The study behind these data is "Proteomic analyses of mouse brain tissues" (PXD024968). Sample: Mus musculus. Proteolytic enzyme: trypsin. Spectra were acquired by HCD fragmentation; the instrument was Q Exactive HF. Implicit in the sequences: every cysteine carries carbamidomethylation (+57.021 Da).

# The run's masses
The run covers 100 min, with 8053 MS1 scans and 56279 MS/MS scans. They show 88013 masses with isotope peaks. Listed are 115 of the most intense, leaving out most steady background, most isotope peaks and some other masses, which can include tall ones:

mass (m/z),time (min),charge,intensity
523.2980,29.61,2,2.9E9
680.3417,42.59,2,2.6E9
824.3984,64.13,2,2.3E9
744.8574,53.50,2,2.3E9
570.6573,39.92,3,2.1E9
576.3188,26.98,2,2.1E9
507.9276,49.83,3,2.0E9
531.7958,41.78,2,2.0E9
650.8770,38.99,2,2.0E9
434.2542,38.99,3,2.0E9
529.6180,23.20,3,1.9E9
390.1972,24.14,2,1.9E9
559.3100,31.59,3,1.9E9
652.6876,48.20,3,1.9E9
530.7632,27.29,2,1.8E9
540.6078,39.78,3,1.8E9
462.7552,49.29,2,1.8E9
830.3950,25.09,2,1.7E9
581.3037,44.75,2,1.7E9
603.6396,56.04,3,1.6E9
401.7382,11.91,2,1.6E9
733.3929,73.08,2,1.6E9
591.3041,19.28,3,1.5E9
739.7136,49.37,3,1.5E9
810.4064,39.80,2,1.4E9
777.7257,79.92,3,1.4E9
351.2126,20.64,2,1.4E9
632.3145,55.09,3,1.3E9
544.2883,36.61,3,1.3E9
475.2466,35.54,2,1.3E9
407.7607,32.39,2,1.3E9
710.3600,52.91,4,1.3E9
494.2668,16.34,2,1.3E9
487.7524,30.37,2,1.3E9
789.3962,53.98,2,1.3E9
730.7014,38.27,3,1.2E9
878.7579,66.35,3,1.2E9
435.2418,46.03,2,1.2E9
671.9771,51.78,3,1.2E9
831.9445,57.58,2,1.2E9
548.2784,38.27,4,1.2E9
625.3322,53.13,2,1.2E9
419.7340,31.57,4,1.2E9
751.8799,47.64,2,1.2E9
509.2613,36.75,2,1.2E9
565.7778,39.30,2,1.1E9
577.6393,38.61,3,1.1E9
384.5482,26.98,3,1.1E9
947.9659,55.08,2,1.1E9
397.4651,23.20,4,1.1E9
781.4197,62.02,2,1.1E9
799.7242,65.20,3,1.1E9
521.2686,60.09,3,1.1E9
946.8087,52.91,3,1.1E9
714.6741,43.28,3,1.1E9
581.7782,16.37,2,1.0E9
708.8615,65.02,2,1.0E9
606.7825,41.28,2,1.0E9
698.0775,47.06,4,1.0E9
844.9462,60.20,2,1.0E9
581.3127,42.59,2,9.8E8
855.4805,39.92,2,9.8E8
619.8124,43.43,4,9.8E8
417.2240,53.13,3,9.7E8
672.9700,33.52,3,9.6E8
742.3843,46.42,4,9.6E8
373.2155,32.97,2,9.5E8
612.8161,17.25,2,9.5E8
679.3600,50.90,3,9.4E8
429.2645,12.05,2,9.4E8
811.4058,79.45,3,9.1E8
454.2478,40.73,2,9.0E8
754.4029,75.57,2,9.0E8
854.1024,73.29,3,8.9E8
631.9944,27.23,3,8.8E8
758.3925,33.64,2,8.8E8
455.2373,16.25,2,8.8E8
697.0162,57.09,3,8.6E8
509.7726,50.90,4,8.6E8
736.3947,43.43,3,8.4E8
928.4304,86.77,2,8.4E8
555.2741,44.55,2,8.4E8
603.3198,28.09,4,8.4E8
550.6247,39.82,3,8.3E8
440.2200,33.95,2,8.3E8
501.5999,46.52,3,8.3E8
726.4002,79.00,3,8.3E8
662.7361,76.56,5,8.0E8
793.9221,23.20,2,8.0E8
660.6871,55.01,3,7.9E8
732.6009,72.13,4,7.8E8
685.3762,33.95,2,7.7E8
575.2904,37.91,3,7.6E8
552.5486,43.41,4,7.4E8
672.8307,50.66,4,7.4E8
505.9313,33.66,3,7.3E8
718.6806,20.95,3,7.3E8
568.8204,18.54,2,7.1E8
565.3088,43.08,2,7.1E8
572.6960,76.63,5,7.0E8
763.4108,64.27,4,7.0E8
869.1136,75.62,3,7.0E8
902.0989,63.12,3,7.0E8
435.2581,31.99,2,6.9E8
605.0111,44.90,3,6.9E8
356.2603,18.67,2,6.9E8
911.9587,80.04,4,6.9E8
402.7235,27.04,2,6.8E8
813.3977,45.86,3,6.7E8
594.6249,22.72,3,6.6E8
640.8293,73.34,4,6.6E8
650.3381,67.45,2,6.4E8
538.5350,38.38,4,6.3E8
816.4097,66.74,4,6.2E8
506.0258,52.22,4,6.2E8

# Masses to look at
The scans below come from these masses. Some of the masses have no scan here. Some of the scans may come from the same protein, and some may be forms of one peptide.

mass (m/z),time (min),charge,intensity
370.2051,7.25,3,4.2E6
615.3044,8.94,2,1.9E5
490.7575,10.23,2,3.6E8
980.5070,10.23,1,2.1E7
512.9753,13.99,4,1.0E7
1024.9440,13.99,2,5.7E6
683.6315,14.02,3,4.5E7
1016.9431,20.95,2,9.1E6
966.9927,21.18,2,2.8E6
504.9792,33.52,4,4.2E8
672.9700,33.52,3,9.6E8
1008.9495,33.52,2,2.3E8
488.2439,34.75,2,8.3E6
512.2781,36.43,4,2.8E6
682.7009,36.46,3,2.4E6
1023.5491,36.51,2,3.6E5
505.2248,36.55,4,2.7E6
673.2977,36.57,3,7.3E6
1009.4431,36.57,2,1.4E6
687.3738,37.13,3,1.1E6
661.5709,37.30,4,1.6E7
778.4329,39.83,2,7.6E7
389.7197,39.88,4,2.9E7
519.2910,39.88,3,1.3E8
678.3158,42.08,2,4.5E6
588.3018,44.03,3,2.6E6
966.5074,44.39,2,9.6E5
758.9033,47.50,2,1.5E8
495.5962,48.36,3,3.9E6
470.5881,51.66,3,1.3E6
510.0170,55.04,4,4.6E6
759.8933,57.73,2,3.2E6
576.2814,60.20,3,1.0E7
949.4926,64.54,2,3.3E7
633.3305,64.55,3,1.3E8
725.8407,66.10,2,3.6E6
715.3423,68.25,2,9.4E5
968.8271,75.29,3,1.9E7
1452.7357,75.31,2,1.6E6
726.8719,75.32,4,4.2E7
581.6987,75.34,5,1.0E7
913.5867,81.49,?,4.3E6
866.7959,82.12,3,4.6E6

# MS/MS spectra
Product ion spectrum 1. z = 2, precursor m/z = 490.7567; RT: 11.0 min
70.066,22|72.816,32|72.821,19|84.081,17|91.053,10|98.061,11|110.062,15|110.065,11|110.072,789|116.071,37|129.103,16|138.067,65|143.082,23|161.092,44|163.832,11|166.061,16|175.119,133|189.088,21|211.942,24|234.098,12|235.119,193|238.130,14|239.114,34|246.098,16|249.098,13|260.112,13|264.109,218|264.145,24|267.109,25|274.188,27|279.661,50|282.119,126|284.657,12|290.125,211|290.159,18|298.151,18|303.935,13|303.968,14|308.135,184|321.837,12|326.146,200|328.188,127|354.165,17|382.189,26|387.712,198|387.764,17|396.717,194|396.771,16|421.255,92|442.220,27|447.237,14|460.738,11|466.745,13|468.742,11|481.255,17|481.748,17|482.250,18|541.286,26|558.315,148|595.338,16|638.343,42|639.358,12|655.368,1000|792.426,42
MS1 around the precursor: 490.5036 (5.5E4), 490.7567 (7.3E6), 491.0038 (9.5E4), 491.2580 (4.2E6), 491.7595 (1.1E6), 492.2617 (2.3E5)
Matches: {"STHPHFVR": "secure"}
Source protein: Myosin-4 (Myh4, Q5SX39) (or a close relative)
Assigned peaks: imm. P = 70.07, imm. H = 110.07, a2 = 161.09, y1 = 175.12, b2 = 189.09, internal-HP = 235.12, internal-TH = 239.11, y2 = 274.19, y4²⁺ = 279.66, a3 = 298.15, b3-H2O = 308.14, b3 = 326.15, y5²⁺ = 328.19, b6²⁺ = 354.17, internal-PHF = 382.19, y6²⁺ = 396.72, y3 = 421.26, y7²⁺ = 447.24, internal-PHFV = 481.26, prec-H2O²⁺ = 481.75, prec-H2O²⁺ iso1 = 482.25, y4-NH3 = 541.29, y4 = 558.32, y5-NH3 = 638.34, y5 = 655.37, y6 = 792.43

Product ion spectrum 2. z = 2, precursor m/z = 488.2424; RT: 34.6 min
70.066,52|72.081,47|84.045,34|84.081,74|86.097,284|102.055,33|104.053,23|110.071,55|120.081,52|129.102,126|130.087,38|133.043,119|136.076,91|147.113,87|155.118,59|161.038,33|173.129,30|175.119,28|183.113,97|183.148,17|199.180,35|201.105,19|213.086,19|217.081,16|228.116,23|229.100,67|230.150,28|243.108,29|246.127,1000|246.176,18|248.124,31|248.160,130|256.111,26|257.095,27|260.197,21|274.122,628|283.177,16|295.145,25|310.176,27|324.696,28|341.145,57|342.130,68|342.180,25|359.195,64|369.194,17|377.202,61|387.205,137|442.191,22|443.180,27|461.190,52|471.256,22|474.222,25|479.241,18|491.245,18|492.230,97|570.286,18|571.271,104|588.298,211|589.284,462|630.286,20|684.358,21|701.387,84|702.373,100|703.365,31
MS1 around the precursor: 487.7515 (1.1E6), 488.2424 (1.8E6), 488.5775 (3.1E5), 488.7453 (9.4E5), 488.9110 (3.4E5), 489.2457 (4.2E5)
Matches: {"CIIPN[Deamidated]ETK": "uncertain", "CLIPN[Deamidated]ETK": "uncertain"}
Source protein: Myosin-4 (Myh4, Q5SX39) (or a close relative)
Assigned peaks for the first candidate: imm. P = 70.07, imm. E-H2O = 84.05, imm. K-NH3 = 84.08, imm. L/I = 86.10, imm. E = 102.06, y1-H2O = 129.10, y1-NH3 = 130.09, a1 = 133.04, y1 = 147.11, internal-PN[Deamidated] = 213.09, y2-H2O = 230.15, a2 = 246.13, y2 = 248.16, b2-H2O = 256.11, b2 = 274.12, y5²⁺ = 295.15, internal-PN[Deamidated]E = 342.13, y3-H2O = 359.20, b3-H2O = 369.19, y3 = 377.20, b3 = 387.21, internal-PN[Deamidated]ET = 443.18, y4-H2O = 474.22, prec-H2O²⁺ = 479.24, y4 = 492.23, y5-H2O = 571.27, y5 = 589.28, y6-H2O = 684.36, y6 = 702.37

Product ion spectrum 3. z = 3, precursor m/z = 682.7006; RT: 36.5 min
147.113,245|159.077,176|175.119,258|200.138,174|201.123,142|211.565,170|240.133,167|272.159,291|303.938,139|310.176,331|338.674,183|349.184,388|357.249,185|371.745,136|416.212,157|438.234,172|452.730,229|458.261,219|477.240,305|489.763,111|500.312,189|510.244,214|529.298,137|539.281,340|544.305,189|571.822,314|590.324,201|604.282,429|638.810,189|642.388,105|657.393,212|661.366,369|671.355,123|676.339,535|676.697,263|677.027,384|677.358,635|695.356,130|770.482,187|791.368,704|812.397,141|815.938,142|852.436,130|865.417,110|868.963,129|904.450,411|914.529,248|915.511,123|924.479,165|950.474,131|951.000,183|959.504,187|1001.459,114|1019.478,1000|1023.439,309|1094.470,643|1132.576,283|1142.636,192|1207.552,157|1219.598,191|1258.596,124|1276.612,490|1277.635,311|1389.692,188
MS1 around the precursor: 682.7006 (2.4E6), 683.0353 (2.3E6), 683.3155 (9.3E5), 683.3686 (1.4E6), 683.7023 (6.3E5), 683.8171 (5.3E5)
Matches: {"KASEKLLGSIDIDHTQYK": "secure"}
Source protein: Myosin-4 (Myh4, Q5SX39) (or a close relative)
Assigned peaks: y1 = 147.11, internal-AS = 159.08, b2 = 200.14, internal-SI = 201.12, y2 = 310.18, y5²⁺ = 338.67, b4 = 416.21, y3 = 438.23, y7²⁺ = 452.73, internal-SEKL = 458.26, y8²⁺ = 510.24, y4 = 539.28, b5 = 544.31, b11²⁺ = 571.82, y11²⁺ = 638.81, b6 = 657.39, y5 = 676.34, prec-H2O³⁺ = 676.70, prec-NH3³⁺ = 677.03, b13-NH3²⁺ = 677.36, y12²⁺ = 695.36, b7 = 770.48, y6 = 791.37, y14²⁺ = 815.94, b16²⁺ = 868.96, y7 = 904.45, b9 = 914.53, y17²⁺ = 959.50, y8-H2O = 1001.46, y8 = 1019.48, y9 = 1132.58, b11 = 1142.64, y10 = 1219.60, y11-H2O = 1258.60, y11 = 1276.61, y12 = 1389.69

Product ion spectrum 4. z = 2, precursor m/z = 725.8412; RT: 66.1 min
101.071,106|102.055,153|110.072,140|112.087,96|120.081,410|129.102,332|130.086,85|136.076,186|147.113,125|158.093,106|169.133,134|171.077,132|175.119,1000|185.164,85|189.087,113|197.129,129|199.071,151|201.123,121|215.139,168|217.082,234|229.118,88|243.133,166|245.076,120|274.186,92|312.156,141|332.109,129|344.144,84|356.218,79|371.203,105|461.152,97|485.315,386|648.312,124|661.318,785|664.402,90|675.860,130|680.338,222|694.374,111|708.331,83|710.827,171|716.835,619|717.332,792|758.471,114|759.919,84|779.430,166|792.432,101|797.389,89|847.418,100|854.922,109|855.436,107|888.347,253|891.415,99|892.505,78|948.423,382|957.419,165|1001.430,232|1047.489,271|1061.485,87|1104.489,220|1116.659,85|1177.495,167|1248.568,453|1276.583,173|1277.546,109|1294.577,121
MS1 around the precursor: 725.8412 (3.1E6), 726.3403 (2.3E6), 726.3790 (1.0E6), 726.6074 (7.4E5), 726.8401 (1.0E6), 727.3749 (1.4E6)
Matches: unassigned

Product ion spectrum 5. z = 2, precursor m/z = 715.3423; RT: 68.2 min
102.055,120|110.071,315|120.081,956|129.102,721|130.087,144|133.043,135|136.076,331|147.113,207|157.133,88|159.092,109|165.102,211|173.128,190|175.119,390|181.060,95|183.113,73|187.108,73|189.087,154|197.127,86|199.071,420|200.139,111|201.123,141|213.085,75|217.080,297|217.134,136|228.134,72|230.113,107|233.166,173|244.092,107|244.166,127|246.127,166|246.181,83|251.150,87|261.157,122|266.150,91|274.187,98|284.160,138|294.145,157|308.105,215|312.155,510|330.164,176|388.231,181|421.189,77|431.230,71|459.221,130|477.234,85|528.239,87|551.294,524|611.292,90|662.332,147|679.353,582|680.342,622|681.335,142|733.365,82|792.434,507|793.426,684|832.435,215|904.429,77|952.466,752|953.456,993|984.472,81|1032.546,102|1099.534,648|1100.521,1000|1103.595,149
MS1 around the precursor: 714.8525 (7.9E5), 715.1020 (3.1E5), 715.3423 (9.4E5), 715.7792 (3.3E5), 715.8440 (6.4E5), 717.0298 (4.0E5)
Matches: {"ESIFCIQ[Deamidated]YNVR": "favoured", "ESIFCIQYNVR as its M+1 isotope": "outside chance"}
Source protein: Myosin-4 (Myh4, Q5SX39) (or a close relative)
Assigned peaks for the first candidate: a1 = 102.06, imm. F = 120.08, imm. C(cam) = 133.04, imm. Y = 136.08, internal-SI-CO = 173.13, y1 = 175.12, internal-SI-H2O = 183.11, a2 = 189.09, b2-H2O = 199.07, internal-SI = 201.12, b2 = 217.08, y2 = 274.19, internal-FC = 308.11, b3-H2O = 312.16, b3 = 330.16, y3 = 388.23, internal-IFC = 421.19, b4-H2O = 459.22, b4 = 477.23, y4 = 551.29, y5 = 680.34, y6 = 793.43, y7 = 953.46, y8 = 1100.52

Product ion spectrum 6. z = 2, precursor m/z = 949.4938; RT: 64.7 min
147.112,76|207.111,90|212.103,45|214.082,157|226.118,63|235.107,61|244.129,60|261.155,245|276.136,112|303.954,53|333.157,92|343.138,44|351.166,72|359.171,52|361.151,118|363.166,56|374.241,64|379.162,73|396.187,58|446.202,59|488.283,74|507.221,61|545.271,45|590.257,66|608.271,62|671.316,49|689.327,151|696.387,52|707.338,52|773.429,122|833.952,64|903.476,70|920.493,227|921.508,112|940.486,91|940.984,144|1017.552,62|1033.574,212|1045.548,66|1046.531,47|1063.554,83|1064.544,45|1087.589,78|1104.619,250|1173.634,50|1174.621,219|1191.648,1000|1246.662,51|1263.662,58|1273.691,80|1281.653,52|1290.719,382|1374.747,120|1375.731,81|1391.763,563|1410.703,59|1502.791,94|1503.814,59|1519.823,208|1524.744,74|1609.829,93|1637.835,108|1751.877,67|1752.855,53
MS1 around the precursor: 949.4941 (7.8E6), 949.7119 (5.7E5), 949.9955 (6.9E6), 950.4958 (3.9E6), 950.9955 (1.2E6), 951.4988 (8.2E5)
Matches: {"GSSFQTVSALFRENLNK": "secure"}
Source protein: Myosin-4 (Myh4, Q5SX39) (or a close relative)
Assigned peaks: y1 = 147.11, internal-SF-CO = 207.11, b3-H2O = 214.08, internal-SF = 235.11, y2-NH3 = 244.13, y2 = 261.16, internal-FQ = 276.14, a4 = 351.17, b4-H2O = 361.15, internal-SFQ = 363.17, y3 = 374.24, b4 = 379.16, y4 = 488.28, b5 = 507.22, b6-H2O = 590.26, b6 = 608.27, b7-H2O = 689.33, y12²⁺ = 696.39, b7 = 707.34, y6 = 773.43, y14²⁺ = 833.95, y7-NH3 = 903.48, y7 = 920.49, prec-H2O²⁺ = 940.49, prec-NH3²⁺ = 940.98, y8 = 1033.57, y9-NH3 = 1087.59, y9 = 1104.62, y10-H2O = 1173.63, y10-NH3 = 1174.62, y10 = 1191.65, b12-H2O = 1263.66, y11-NH3 = 1273.69, b12 = 1281.65, y11 = 1290.72, y12-NH3 = 1374.75, y12 = 1391.76, b13 = 1410.70, y13-NH3 = 1502.79, y13 = 1519.82, b14 = 1524.74, a15 = 1609.83, b15 = 1637.84, b16 = 1751.88

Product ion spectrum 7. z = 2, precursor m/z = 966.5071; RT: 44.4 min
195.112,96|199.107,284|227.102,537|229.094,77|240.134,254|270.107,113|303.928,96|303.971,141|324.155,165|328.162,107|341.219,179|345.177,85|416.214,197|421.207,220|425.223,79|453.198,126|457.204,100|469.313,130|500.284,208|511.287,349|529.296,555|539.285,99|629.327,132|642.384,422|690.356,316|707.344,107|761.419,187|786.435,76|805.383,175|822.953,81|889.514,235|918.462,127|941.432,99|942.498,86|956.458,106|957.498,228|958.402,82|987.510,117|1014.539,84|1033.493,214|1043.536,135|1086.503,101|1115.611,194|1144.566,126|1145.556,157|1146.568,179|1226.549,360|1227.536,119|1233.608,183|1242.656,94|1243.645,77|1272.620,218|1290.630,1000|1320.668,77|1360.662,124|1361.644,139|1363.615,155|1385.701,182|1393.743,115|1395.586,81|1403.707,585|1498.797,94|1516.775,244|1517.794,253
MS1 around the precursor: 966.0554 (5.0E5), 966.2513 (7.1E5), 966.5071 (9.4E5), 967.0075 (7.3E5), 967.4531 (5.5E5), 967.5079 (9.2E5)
Matches: unknown

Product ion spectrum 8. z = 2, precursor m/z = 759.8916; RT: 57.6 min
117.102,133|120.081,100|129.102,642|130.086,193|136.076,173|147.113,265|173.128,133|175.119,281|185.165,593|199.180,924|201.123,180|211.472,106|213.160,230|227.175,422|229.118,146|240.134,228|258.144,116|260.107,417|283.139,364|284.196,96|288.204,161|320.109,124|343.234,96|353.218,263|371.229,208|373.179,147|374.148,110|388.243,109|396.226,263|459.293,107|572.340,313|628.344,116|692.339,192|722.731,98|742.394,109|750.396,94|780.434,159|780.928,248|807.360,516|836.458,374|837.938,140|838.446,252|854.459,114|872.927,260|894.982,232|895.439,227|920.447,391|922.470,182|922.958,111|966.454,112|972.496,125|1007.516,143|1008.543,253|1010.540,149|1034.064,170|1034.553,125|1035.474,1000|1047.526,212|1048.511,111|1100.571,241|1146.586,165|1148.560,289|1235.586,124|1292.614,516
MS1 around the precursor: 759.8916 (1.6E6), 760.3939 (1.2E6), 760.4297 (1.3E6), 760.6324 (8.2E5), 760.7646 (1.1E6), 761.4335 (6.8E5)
Matches: {"LLGSIDIDH[Oxidation]TQYK": "favoured"}
Source protein: Myosin-4 (Myh4, Q5SX39) (or a close relative), if the peptide is right
Assigned peaks: y1-H2O = 129.10, y1-NH3 = 130.09, imm. Y = 136.08, y1 = 147.11, a2 = 199.18, b2 = 227.18, internal-LGS-H2O = 240.13, internal-LGS = 258.14, b3 = 284.20, a4 = 343.23, b4-H2O = 353.22, b4 = 371.23, y5 = 692.34, y6 = 807.36, y7 = 920.45, y8 = 1035.47, y9 = 1148.56, y10 = 1235.59, y11 = 1292.61

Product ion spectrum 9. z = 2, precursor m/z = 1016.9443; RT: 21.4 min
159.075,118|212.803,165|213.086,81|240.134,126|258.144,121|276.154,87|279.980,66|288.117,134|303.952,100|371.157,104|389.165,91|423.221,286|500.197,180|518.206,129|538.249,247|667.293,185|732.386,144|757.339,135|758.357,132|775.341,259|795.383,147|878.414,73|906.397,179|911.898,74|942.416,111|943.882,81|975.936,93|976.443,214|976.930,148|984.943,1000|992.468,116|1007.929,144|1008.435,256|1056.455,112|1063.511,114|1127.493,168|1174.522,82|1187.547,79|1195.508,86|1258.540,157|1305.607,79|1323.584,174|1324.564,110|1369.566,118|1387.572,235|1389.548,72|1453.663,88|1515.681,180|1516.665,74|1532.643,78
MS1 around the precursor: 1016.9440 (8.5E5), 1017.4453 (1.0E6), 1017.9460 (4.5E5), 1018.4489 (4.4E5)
Matches: {"SAETEKEMANM[Oxidation]KEDFEK": "secure"}
Source protein: Myosin-4 (Myh4, Q5SX39)
Assigned peaks: b2 = 159.08, y2-H2O = 258.14, y2 = 276.15, b3 = 288.12, b4-H2O = 371.16, b4 = 389.17, y3 = 423.22, b5-H2O = 500.20, b5 = 518.21, y4 = 538.25, y5 = 667.29, b7-H2O = 757.34, b7 = 775.34, y6 = 795.38, y7-CH4SO = 878.41, b8 = 906.40, y7 = 942.42, b16²⁺ = 943.88, prec-CH4SO²⁺ = 984.94, y8-CH4SO = 992.47, prec-H2O²⁺ = 1007.93, prec-NH3²⁺ = 1008.44, y8 = 1056.46, y9 = 1127.49, y10 = 1258.54, y11-CH4SO = 1323.58, y11-H2O = 1369.57, y11 = 1387.57, y12 = 1515.68

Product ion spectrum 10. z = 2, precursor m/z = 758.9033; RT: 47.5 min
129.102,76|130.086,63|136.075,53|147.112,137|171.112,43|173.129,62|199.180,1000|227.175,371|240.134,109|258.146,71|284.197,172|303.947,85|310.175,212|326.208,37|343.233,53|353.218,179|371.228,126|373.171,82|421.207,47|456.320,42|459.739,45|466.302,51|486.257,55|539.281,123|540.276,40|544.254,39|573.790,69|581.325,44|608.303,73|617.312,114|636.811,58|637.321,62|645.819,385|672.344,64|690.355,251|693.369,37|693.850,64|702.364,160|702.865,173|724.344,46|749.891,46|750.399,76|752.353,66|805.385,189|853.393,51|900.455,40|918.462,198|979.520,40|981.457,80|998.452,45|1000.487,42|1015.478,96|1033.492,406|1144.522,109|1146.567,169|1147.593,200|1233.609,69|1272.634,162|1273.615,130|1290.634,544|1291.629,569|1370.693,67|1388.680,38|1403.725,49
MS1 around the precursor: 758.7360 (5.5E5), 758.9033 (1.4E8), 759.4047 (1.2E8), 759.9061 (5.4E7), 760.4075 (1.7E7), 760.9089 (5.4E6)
Matches: not identified

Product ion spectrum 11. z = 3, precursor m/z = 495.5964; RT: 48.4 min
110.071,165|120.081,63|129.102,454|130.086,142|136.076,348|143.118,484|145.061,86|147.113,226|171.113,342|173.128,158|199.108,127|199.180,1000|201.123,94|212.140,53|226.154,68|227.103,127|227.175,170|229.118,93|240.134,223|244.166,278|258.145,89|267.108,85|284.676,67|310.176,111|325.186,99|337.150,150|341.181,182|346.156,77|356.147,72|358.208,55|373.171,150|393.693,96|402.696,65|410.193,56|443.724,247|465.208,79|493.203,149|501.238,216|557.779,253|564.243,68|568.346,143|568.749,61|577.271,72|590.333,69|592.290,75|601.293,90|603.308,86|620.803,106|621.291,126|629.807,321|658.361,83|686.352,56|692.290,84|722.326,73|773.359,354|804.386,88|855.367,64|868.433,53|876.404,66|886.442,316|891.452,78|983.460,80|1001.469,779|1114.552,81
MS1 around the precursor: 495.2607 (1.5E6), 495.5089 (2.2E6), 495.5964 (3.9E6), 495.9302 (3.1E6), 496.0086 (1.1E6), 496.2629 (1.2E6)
Matches: {"LLGSIDID[Dehydrated]HTQYK": "uncertain", "LLGSIDIDHT[Dehydrated]QYK": "uncertain"}
Source protein: Myosin-4 (Myh4, Q5SX39) (or a close relative)
Assigned peaks for the first candidate: imm. H = 110.07, y1-H2O = 129.10, y1-NH3 = 130.09, imm. Y = 136.08, internal-LG-CO = 143.12, internal-GS = 145.06, y1 = 147.11, internal-LG = 171.11, internal-SI-CO = 173.13, a2 = 199.18, internal-SI = 201.12, b2 = 227.18, internal-ID = 229.12, internal-LGS-H2O = 240.13, internal-LGS = 258.15, y2 = 310.18, internal-GSID = 373.17, y7²⁺ = 443.72, y8²⁺ = 501.24, y9²⁺ = 557.78, y10-H2O²⁺ = 592.29, y10²⁺ = 601.29, y11-H2O²⁺ = 620.80, y11-NH3²⁺ = 621.29, y11²⁺ = 629.81, y12²⁺ = 686.35, y6 = 773.36, y7-H2O = 868.43, y7 = 886.44, y8-H2O = 983.46, y8 = 1001.47, y9 = 1114.55

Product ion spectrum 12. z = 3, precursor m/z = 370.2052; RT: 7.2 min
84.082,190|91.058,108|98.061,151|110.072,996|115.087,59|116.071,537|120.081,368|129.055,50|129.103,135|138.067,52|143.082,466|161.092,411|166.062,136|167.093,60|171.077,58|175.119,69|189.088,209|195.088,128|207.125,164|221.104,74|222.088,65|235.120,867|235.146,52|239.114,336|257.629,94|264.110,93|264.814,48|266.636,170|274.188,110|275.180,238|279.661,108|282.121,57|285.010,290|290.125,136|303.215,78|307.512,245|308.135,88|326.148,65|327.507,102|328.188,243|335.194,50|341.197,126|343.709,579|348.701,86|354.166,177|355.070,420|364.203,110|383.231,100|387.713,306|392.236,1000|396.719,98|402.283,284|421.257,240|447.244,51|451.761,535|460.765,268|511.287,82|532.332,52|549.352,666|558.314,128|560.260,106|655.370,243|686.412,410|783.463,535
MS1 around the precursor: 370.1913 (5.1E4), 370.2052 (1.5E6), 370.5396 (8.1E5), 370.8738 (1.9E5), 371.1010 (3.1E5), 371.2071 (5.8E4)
Matches: no confident match

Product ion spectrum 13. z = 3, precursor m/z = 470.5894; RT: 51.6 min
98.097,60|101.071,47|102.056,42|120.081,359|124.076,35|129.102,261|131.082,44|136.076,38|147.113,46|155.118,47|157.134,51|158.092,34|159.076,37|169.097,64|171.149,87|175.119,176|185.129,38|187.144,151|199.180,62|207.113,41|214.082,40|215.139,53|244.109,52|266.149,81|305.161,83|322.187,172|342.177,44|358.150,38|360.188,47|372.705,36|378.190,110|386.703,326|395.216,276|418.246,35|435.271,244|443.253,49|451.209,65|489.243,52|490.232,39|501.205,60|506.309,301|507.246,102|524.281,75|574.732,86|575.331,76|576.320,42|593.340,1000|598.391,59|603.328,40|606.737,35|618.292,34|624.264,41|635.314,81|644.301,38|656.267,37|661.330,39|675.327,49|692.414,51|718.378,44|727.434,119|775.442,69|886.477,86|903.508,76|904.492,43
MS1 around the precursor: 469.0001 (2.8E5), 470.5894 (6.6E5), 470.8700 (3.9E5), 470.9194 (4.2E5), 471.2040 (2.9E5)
Matches: {"KGSSFQT[Dehydrated]VSALFR": "probable"}
Source protein: Myosin-4 (Myh4, Q5SX39) (or a close relative)
Assigned peaks: imm. Q = 101.07, imm. F = 120.08, internal-SA-CO = 131.08, internal-AL-CO = 157.13, y1-NH3 = 158.09, internal-SA = 159.08, b2-NH3 = 169.10, y1 = 175.12, internal-AL = 185.13, y2-NH3 = 305.16, y2 = 322.19, b4-H2O = 342.18, b4 = 360.19, y3-NH3 = 418.25, y3 = 435.27, y8-H2O²⁺ = 443.25, b5-H2O = 489.24, b5-NH3 = 490.23, y4 = 506.31, y5-H2O = 575.33, y5-NH3 = 576.32, y5 = 593.34, b6-NH3 = 618.29, b6 = 635.31, y6 = 692.41, y7 = 775.44, y8-NH3 = 886.48, y8 = 903.51

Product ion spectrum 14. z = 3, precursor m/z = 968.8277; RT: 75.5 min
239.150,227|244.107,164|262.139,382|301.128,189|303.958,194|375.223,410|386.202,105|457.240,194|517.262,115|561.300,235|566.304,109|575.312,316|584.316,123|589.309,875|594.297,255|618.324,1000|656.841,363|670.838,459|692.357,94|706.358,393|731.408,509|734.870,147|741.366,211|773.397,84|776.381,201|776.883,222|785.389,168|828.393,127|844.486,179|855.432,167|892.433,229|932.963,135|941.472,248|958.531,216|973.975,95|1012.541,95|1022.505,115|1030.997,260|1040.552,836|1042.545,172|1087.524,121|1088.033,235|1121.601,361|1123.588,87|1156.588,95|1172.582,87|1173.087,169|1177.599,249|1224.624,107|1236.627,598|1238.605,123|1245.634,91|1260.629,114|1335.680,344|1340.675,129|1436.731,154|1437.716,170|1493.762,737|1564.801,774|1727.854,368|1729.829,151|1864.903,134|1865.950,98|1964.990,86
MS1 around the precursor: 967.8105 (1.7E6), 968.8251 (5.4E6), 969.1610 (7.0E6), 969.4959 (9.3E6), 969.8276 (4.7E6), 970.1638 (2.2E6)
Matches: {"GKAEAHFSLVHYAGTVDYNIIGWLDK": "secure"}
Source protein: Myosin-4 (Myh4, Q5SX39)
Assigned peaks: b3-H2O = 239.15, internal-GW = 244.11, y2 = 262.14, internal-HY = 301.13, y3 = 375.22, b4 = 386.20, b5 = 457.24, y4 = 561.30, a6 = 566.30, b11²⁺ = 589.31, b6 = 594.30, y5 = 618.32, b12²⁺ = 670.84, b13²⁺ = 706.36, y6 = 731.41, b14²⁺ = 734.87, b7 = 741.37, b15-H2O²⁺ = 776.38, b15-NH3²⁺ = 776.88, b15²⁺ = 785.39, b8 = 828.39, y7 = 844.49, y15-H2O²⁺ = 855.43, b17²⁺ = 892.43, y16²⁺ = 932.96, b9 = 941.47, y8 = 958.53, b18²⁺ = 973.98, b19²⁺ = 1031.00, b10 = 1040.55, b20²⁺ = 1087.52, b20²⁺ iso1 = 1088.03, y9 = 1121.60, b22²⁺ = 1172.58, b22²⁺ iso1 = 1173.09, b11 = 1177.60, y21²⁺ = 1224.62, y10 = 1236.63, y11 = 1335.68, b12 = 1340.68, y12 = 1436.73, y13 = 1493.76, y14 = 1564.80, y15 = 1727.85, y16 = 1864.90

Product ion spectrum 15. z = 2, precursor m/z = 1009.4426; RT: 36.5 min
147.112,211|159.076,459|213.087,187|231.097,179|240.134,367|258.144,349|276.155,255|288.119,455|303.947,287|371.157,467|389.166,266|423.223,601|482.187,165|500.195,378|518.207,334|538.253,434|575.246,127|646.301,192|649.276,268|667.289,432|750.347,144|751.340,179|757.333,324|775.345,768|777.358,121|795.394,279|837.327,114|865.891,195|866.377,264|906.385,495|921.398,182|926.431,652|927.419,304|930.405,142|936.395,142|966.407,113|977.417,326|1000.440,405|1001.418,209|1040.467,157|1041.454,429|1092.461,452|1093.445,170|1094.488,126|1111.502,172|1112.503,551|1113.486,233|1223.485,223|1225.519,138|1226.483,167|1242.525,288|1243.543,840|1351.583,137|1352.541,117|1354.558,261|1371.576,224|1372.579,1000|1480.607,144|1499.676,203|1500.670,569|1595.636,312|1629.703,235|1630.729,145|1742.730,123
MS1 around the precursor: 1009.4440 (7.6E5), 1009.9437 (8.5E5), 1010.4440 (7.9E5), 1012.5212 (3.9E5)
Against scan 9, this peptide measures about 15.00 Da lighter. Shared peaks include that scan's b5, b7, b8, y2, y3, y4, y5 and y6. Moved by the same mass, divided by the ion's charge: scan 9's b16²⁺ to 936.40, y8 to 1041.45, y9 to 1112.50, y10 to 1243.54, y11 to 1372.58.
Matches: {"SAETEKEMAN[Deamidated]MKEDFEK": "secure"}
Source protein: Myosin-4 (Myh4, Q5SX39)
Assigned peaks: y1 = 147.11, b2 = 159.08, internal-ET-H2O = 213.09, internal-ET = 231.10, y2-H2O = 258.14, y2 = 276.16, b3 = 288.12, b4-H2O = 371.16, b4 = 389.17, y3 = 423.22, b5-H2O = 500.20, b5 = 518.21, y4 = 538.25, b6 = 646.30, y5-H2O = 649.28, y5 = 667.29, b7-H2O = 757.33, b7 = 775.35, y6 = 795.39, y14²⁺ = 865.89, b8 = 906.39, y15-H2O²⁺ = 921.40, y7 = 926.43, y15²⁺ = 930.41, b16²⁺ = 936.40, b9 = 977.42, prec-H2O²⁺ = 1000.44, y8 = 1041.45, b10 = 1092.46, y9-H2O = 1094.49, y9 = 1112.50, b11 = 1223.49, y10-H2O = 1225.52, y10-NH3 = 1226.48, y10 = 1243.54, b12 = 1351.58, y11-H2O = 1354.56, y11 = 1372.58, b13 = 1480.61, y12 = 1500.67, b14 = 1595.64, y13 = 1629.70, b15 = 1742.73

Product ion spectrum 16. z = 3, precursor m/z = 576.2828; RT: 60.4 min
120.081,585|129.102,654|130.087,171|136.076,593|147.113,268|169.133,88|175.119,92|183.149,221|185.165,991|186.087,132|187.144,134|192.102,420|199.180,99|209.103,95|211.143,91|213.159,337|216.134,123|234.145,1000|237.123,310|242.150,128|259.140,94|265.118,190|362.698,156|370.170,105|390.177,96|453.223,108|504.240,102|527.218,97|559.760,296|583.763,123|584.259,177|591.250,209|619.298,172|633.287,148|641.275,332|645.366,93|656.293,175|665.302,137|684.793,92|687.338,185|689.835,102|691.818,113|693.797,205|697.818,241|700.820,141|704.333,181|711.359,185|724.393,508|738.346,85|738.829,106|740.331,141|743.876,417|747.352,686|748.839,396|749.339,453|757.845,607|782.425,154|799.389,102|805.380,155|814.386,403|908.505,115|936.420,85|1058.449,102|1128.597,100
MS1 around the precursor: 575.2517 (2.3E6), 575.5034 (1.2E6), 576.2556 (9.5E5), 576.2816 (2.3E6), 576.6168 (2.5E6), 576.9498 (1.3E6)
Matches: {"VLNASAIPEGQFIDSK with a calcium ion in place of two protons (+37.947 Da) (unlocalised)": "uncertain"}
Source protein: Myosin-4 (Myh4, Q5SX39) (or a close relative), if the peptide is right
Assigned peaks: imm. F = 120.08, y1-H2O = 129.10, y1-NH3 = 130.09, y1 = 147.11, a2 = 185.17, b2 = 213.16, y2-H2O = 216.13, y2 = 234.15, y12-H2O²⁺ = 656.29, y12²⁺ = 665.30, y13-H2O²⁺ = 691.82, y13²⁺ = 700.82, y14-H2O²⁺ = 748.84, y14-H2O²⁺ iso1 = 749.34, y14²⁺ = 757.85, y15-H2O²⁺ = 805.38, y15²⁺ = 814.39, y9 = 1058.45

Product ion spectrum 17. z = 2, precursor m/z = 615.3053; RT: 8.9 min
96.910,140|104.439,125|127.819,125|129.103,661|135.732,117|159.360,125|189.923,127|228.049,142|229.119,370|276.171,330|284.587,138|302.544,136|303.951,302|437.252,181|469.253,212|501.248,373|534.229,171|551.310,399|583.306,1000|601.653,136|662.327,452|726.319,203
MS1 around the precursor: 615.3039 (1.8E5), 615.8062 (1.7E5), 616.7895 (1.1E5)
Matches: {"VEFKKM[Oxidation]M[Oxidation]ER": "probable"}
Source protein: Myosin-4 (Myh4, Q5SX39)
Assigned peaks: b2 = 229.12, y7-CH4SO²⁺ = 469.25, y7²⁺ = 501.25, prec-CH4SO²⁺ = 583.31, y5-CH4SO = 662.33, y5 = 726.32

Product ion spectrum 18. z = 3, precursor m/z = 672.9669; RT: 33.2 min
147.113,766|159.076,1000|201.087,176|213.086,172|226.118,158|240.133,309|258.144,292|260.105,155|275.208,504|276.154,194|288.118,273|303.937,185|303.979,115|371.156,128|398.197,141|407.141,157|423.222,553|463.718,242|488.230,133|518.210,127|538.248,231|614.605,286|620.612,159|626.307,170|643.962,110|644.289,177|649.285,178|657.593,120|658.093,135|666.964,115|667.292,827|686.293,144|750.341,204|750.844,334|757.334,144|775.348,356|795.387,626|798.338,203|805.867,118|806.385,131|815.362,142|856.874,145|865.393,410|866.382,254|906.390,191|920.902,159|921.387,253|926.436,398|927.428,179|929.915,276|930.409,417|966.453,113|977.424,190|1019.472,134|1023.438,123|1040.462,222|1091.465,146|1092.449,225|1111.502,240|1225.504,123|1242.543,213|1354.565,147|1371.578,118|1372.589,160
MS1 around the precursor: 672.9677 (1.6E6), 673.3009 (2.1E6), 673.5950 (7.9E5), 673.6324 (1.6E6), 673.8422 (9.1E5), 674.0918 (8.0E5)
Compared with scan 15, this peptide measures about 0.99 Da lighter. Recurring here: that scan's b9, y1, y2, y3, y4, y5, y6 and y7. Shifted by that mass: that scan's b10 to 1091.47, y8 to 1040.46, y9 to 1111.50, y10 to 1242.54, y11 to 1371.58.
Matches: {"SAETEKEMANMKEDFEK": "secure"}
Source protein: Myosin-4 (Myh4, Q5SX39)
Assigned peaks: y1 = 147.11, b2 = 159.08, internal-AE = 201.09, y2-H2O = 258.14, y2 = 276.15, b3 = 288.12, b4-H2O = 371.16, y6²⁺ = 398.20, y3 = 423.22, y7²⁺ = 463.72, b5 = 518.21, y4 = 538.25, y5-H2O = 649.29, prec-H2O³⁺ = 666.96, y5 = 667.29, y11²⁺ = 686.29, y12²⁺ = 750.34, y12²⁺ iso1 = 750.84, b7-H2O = 757.33, b7 = 775.35, y6 = 795.39, y13-H2O²⁺ = 805.87, y14-NH3²⁺ = 856.87, y14²⁺ = 865.39, b8 = 906.39, y15-H2O²⁺ = 920.90, y15-NH3²⁺ = 921.39, y7 = 926.44, y15²⁺ = 929.92, y15²⁺ iso1 = 930.41, b9 = 977.42, y8-NH3 = 1023.44, y8 = 1040.46, b10 = 1091.47, y9 = 1111.50, y10-NH3 = 1225.50, y10 = 1242.54, y11-NH3 = 1354.57, y11 = 1371.58, y11 iso1 = 1372.59

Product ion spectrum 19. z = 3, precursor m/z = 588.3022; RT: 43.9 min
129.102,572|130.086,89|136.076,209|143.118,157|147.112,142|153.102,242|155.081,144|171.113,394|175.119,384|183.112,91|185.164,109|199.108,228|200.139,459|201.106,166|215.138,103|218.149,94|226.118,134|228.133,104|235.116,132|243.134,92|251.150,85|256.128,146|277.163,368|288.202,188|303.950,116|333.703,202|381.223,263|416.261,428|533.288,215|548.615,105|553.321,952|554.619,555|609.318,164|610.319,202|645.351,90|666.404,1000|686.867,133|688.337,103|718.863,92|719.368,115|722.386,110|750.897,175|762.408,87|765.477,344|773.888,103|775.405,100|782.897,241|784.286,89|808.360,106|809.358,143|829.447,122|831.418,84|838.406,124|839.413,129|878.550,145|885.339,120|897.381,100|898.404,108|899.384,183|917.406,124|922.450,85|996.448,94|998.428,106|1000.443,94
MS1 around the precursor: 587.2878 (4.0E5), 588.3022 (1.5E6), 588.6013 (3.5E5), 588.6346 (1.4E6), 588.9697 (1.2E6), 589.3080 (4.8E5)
Matches: {"TPGAM[Oxidation]EH[Oxidation]ELVLHQLR": "favoured"}
Source protein: Myosin-4 (Myh4, Q5SX39) (or a close relative), if the peptide is right
Assigned peaks: internal-PG = 155.08, a2 = 171.11, y1 = 175.12, b2 = 199.11, internal-EL-CO = 215.14, internal-PGA = 226.12, a3 = 228.13, internal-EL = 243.13, internal-LH = 251.15, b3 = 256.13, y4²⁺ = 277.16, y2 = 288.20, y5²⁺ = 333.70, y3 = 416.26, y4 = 553.32, y14³⁺ = 554.62, y10²⁺ = 645.35, y5 = 666.40, y11-CH4SO²⁺ = 686.87, y11²⁺ = 718.86, y11²⁺ iso1 = 719.37, y13-CH4SO²⁺ = 750.90, y6 = 765.48, y13-H2O²⁺ = 773.89, y13²⁺ = 782.90, y14²⁺ = 831.42, y7 = 878.55, b8 = 885.34, b9 = 998.43

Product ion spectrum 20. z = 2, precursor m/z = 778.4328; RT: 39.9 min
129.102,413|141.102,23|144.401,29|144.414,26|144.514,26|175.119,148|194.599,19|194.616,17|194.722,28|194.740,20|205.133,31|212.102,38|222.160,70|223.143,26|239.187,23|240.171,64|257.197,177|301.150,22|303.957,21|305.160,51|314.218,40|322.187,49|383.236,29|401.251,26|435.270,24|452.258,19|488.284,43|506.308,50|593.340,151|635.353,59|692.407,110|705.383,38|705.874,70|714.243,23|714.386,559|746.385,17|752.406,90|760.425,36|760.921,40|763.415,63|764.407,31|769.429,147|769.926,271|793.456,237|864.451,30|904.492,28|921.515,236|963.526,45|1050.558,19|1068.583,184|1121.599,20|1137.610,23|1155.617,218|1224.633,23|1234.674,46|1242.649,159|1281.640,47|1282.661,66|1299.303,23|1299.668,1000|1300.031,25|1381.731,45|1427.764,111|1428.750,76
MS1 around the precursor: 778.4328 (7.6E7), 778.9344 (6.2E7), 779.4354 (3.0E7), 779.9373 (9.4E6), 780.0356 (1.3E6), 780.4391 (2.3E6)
Against scan 13, this peptide measures about 146.10 Da heavier. Shared peaks include that scan's y1, y2, y3, y4, y5 and y6.
Matches: {"KKGSSFQTVSALFR": "secure"}
Source protein: Myosin-4 (Myh4, Q5SX39) (or a close relative)
Assigned peaks: y1 = 175.12, b2-H2O = 239.19, b2-NH3 = 240.17, b2 = 257.20, y2-NH3 = 305.16, b3 = 314.22, y2 = 322.19, b4-H2O = 383.24, b4 = 401.25, y3 = 435.27, y8-H2O²⁺ = 452.26, b5 = 488.28, y4 = 506.31, y5 = 593.34, b6 = 635.35, y6 = 692.41, y13-H2O²⁺ = 705.38, y13-NH3²⁺ = 705.87, y13²⁺ = 714.39, b7-NH3 = 746.39, b7 = 763.42, prec-H2O²⁺ = 769.43, prec-NH3²⁺ = 769.93, y7 = 793.46, b8 = 864.45, y8-NH3 = 904.49, y8 = 921.52, b9 = 963.53, b10 = 1050.56, y9 = 1068.58, b11 = 1121.60, y10-H2O = 1137.61, y10 = 1155.62, y11-H2O = 1224.63, b12 = 1234.67, y11 = 1242.65, y12 = 1299.67, y13 = 1427.76

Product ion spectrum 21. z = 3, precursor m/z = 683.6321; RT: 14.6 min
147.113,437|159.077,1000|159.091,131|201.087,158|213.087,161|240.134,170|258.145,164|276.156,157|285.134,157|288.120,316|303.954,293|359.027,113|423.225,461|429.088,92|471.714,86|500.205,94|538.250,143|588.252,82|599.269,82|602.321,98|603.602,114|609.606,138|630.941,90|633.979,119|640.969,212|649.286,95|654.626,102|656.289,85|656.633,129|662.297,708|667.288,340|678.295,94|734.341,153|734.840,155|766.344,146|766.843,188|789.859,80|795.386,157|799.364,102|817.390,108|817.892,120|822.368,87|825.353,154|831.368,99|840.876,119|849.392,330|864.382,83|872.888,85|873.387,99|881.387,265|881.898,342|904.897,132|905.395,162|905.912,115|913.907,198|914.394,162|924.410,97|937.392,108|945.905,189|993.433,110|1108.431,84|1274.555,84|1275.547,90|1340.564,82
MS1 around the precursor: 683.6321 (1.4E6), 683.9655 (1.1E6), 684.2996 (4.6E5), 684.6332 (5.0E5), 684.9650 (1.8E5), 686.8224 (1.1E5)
Against scan 9, this peptide measures about 16.00 Da heavier. The peaks in common include that scan's b2, b3, y2, y3, y4, y5 and y6. Shifted by that mass: scan 9's y10 to 1274.56.
Matches: {"SAETEKEM[Oxidation]ANM[Oxidation]KEDFEK": "secure"}
Source protein: Myosin-4 (Myh4, Q5SX39)
Assigned peaks: y1 = 147.11, b2 = 159.08, internal-AE = 201.09, y2-H2O = 258.15, y2 = 276.16, b3 = 288.12, y3 = 423.23, y7²⁺ = 471.71, b5-H2O = 500.21, y4 = 538.25, y15³⁺ = 630.94, y5-H2O = 649.29, y16³⁺ = 654.63, prec-CH4SO³⁺ = 662.30, y5 = 667.29, y12-CH4SO²⁺ = 734.34, y12-CH4SO²⁺ iso1 = 734.84, y12²⁺ = 766.34, y12²⁺ iso1 = 766.84, y6 = 795.39, y14-CH4SO²⁺ = 849.39, y14-NH3²⁺ = 872.89, y14-NH3²⁺ iso1 = 873.39, y14²⁺ = 881.39, y15-CH4SO²⁺ = 913.91, y7-H2O = 924.41, y15-NH3²⁺ = 937.39, y15²⁺ = 945.91, b9 = 993.43, y10 = 1274.56

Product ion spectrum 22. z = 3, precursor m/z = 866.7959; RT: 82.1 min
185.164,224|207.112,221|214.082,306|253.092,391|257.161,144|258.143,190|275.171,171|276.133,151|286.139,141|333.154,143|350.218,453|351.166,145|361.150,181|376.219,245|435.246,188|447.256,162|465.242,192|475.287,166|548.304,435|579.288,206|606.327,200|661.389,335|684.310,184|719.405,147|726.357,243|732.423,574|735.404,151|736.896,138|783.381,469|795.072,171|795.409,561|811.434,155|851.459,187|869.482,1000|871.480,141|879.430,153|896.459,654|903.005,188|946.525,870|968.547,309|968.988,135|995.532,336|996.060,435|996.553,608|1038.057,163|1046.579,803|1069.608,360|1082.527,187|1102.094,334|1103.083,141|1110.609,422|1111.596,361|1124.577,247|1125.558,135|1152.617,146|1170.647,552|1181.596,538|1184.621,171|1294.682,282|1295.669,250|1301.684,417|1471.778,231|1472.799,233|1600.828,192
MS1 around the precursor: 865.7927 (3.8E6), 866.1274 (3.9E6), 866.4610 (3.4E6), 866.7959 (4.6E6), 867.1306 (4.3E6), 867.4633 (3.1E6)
Matches: {"GSSFQTVSALFRENLNKLMTNLK": "probable"}
Source protein: Myosin-4 (Myh4, Q5SX39)
Assigned peaks: b3-H2O = 214.08, internal-VSA = 258.14, b4-H2O = 361.15, y4 = 475.29, y5 = 606.33, y6 = 719.41, y15²⁺ = 903.01, y16²⁺ = 946.53, y17²⁺ = 996.06, y17²⁺ iso1 = 996.55, y18-NH3²⁺ = 1038.06, y18²⁺ = 1046.58, y19-NH3²⁺ = 1102.09, y19²⁺ = 1110.61, b11 = 1125.56
Probable co-eluting peptide: VIHDNFGIVEGLMTTVHAITATQK, 3+, precursor 865.79. Ions: y2 = 275.17, b3 = 350.22, y3 = 376.22, y4 = 447.26, b4 = 465.24, y5 = 548.30, b5 = 579.29, y6 = 661.39, b6 = 726.36, y7 = 732.42, b7 = 783.38, y8 = 869.48, b8 = 896.46, y9 = 968.55, b9 = 995.53, b10 = 1124.58, y11 = 1170.65, b11 = 1181.60, b12 = 1294.68, y12 = 1301.68, y15 = 1600.83

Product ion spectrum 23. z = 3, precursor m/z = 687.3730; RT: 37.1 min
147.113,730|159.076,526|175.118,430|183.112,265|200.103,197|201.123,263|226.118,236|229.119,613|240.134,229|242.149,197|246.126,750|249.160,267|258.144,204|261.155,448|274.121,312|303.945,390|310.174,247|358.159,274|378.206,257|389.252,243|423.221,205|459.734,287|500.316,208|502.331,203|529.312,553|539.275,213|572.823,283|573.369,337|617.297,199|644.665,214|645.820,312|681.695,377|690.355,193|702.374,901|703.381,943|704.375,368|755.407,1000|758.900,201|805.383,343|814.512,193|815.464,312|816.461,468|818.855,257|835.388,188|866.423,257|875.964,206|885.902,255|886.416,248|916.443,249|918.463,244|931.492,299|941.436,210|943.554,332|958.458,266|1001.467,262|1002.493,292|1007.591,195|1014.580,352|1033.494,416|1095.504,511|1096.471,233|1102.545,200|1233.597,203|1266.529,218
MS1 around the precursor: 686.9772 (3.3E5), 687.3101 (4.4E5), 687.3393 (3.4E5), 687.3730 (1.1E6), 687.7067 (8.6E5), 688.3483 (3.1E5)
Matches: none found

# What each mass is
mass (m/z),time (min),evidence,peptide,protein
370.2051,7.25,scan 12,not assigned,-
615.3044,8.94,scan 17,VEFKKM[Oxidation]M[Oxidation]ER,Myh4
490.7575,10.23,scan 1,STHPHFVR,Myh4 (or a close relative)
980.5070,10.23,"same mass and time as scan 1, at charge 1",STHPHFVR,Myh4 (or a close relative)
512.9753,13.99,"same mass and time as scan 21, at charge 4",SAETEKEM[Oxidation]ANM[Oxidation]KEDFEK,Myh4
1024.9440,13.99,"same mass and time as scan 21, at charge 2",SAETEKEM[Oxidation]ANM[Oxidation]KEDFEK,Myh4
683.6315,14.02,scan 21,SAETEKEM[Oxidation]ANM[Oxidation]KEDFEK,Myh4
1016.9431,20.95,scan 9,SAETEKEMANM[Oxidation]KEDFEK,Myh4
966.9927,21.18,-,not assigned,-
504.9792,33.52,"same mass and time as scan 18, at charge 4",SAETEKEMANMKEDFEK,Myh4
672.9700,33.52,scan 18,SAETEKEMANMKEDFEK,Myh4
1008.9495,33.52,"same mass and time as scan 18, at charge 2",SAETEKEMANMKEDFEK,Myh4
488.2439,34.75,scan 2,CIIPN[Deamidated]ETK (I or L uncertain),Myh4 (or a close relative)
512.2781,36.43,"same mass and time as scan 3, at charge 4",KASEKLLGSIDIDHTQYK,Myh4 (or a close relative)
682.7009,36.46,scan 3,KASEKLLGSIDIDHTQYK,Myh4 (or a close relative)
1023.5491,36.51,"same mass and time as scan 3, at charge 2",KASEKLLGSIDIDHTQYK,Myh4 (or a close relative)
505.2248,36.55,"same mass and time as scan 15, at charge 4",SAETEKEMAN[Deamidated]MKEDFEK,Myh4
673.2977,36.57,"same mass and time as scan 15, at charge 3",SAETEKEMAN[Deamidated]MKEDFEK,Myh4
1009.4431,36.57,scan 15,SAETEKEMAN[Deamidated]MKEDFEK,Myh4
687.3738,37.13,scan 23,not assigned,-
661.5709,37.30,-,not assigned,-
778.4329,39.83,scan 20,KKGSSFQTVSALFR,Myh4 (or a close relative)
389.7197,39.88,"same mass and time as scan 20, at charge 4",KKGSSFQTVSALFR,Myh4 (or a close relative)
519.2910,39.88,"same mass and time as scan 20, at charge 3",KKGSSFQTVSALFR,Myh4 (or a close relative)
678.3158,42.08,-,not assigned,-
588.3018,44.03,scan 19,TPGAM[Oxidation]EH[Oxidation]ELVLHQLR (uncertain),"Myh4 (or a close relative), if the peptide is right"
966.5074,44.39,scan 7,not assigned,-
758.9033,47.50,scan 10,not assigned,-
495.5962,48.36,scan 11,LLGSIDID[Dehydrated]HTQYK (site uncertain),Myh4 (or a close relative)
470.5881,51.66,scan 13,KGSSFQT[Dehydrated]VSALFR,Myh4 (or a close relative)
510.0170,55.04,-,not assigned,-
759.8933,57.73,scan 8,LLGSIDIDH[Oxidation]TQYK (uncertain),"Myh4 (or a close relative), if the peptide is right"
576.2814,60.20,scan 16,"VLNASAIPEGQFIDSK plus a calcium ion in place of two protons (+37.947 Da), site not determined (only a guess)","Myh4 (or a close relative), if the peptide is right"
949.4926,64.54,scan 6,GSSFQTVSALFRENLNK,Myh4 (or a close relative)
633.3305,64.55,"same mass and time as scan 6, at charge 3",GSSFQTVSALFRENLNK,Myh4 (or a close relative)
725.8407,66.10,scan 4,not assigned,-
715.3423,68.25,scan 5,ESIFCIQ[Deamidated]YNVR (uncertain),Myh4 (or a close relative)
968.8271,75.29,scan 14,GKAEAHFSLVHYAGTVDYNIIGWLDK,Myh4
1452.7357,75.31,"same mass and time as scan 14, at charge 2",GKAEAHFSLVHYAGTVDYNIIGWLDK,Myh4
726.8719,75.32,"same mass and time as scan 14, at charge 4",GKAEAHFSLVHYAGTVDYNIIGWLDK,Myh4
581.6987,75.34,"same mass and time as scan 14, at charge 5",GKAEAHFSLVHYAGTVDYNIIGWLDK,Myh4
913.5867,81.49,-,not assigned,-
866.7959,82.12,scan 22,GSSFQTVSALFRENLNKLMTNLK,Myh4

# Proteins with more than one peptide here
- Scans 1, 2, 3, 5, 6, 9, 11, 13, 14, 15, 17, 18, 20, 21 and 22: 12 peptides of Myosin-4 (Myh4, Q5SX39). These scans cover residues 574-599, 643-683, 744-761, 803-811, 813-823 and 846-862 of its 1939 residues. 8 of the peptides could also come from a close relative. Scans 8, 16 and 19 may belong here too.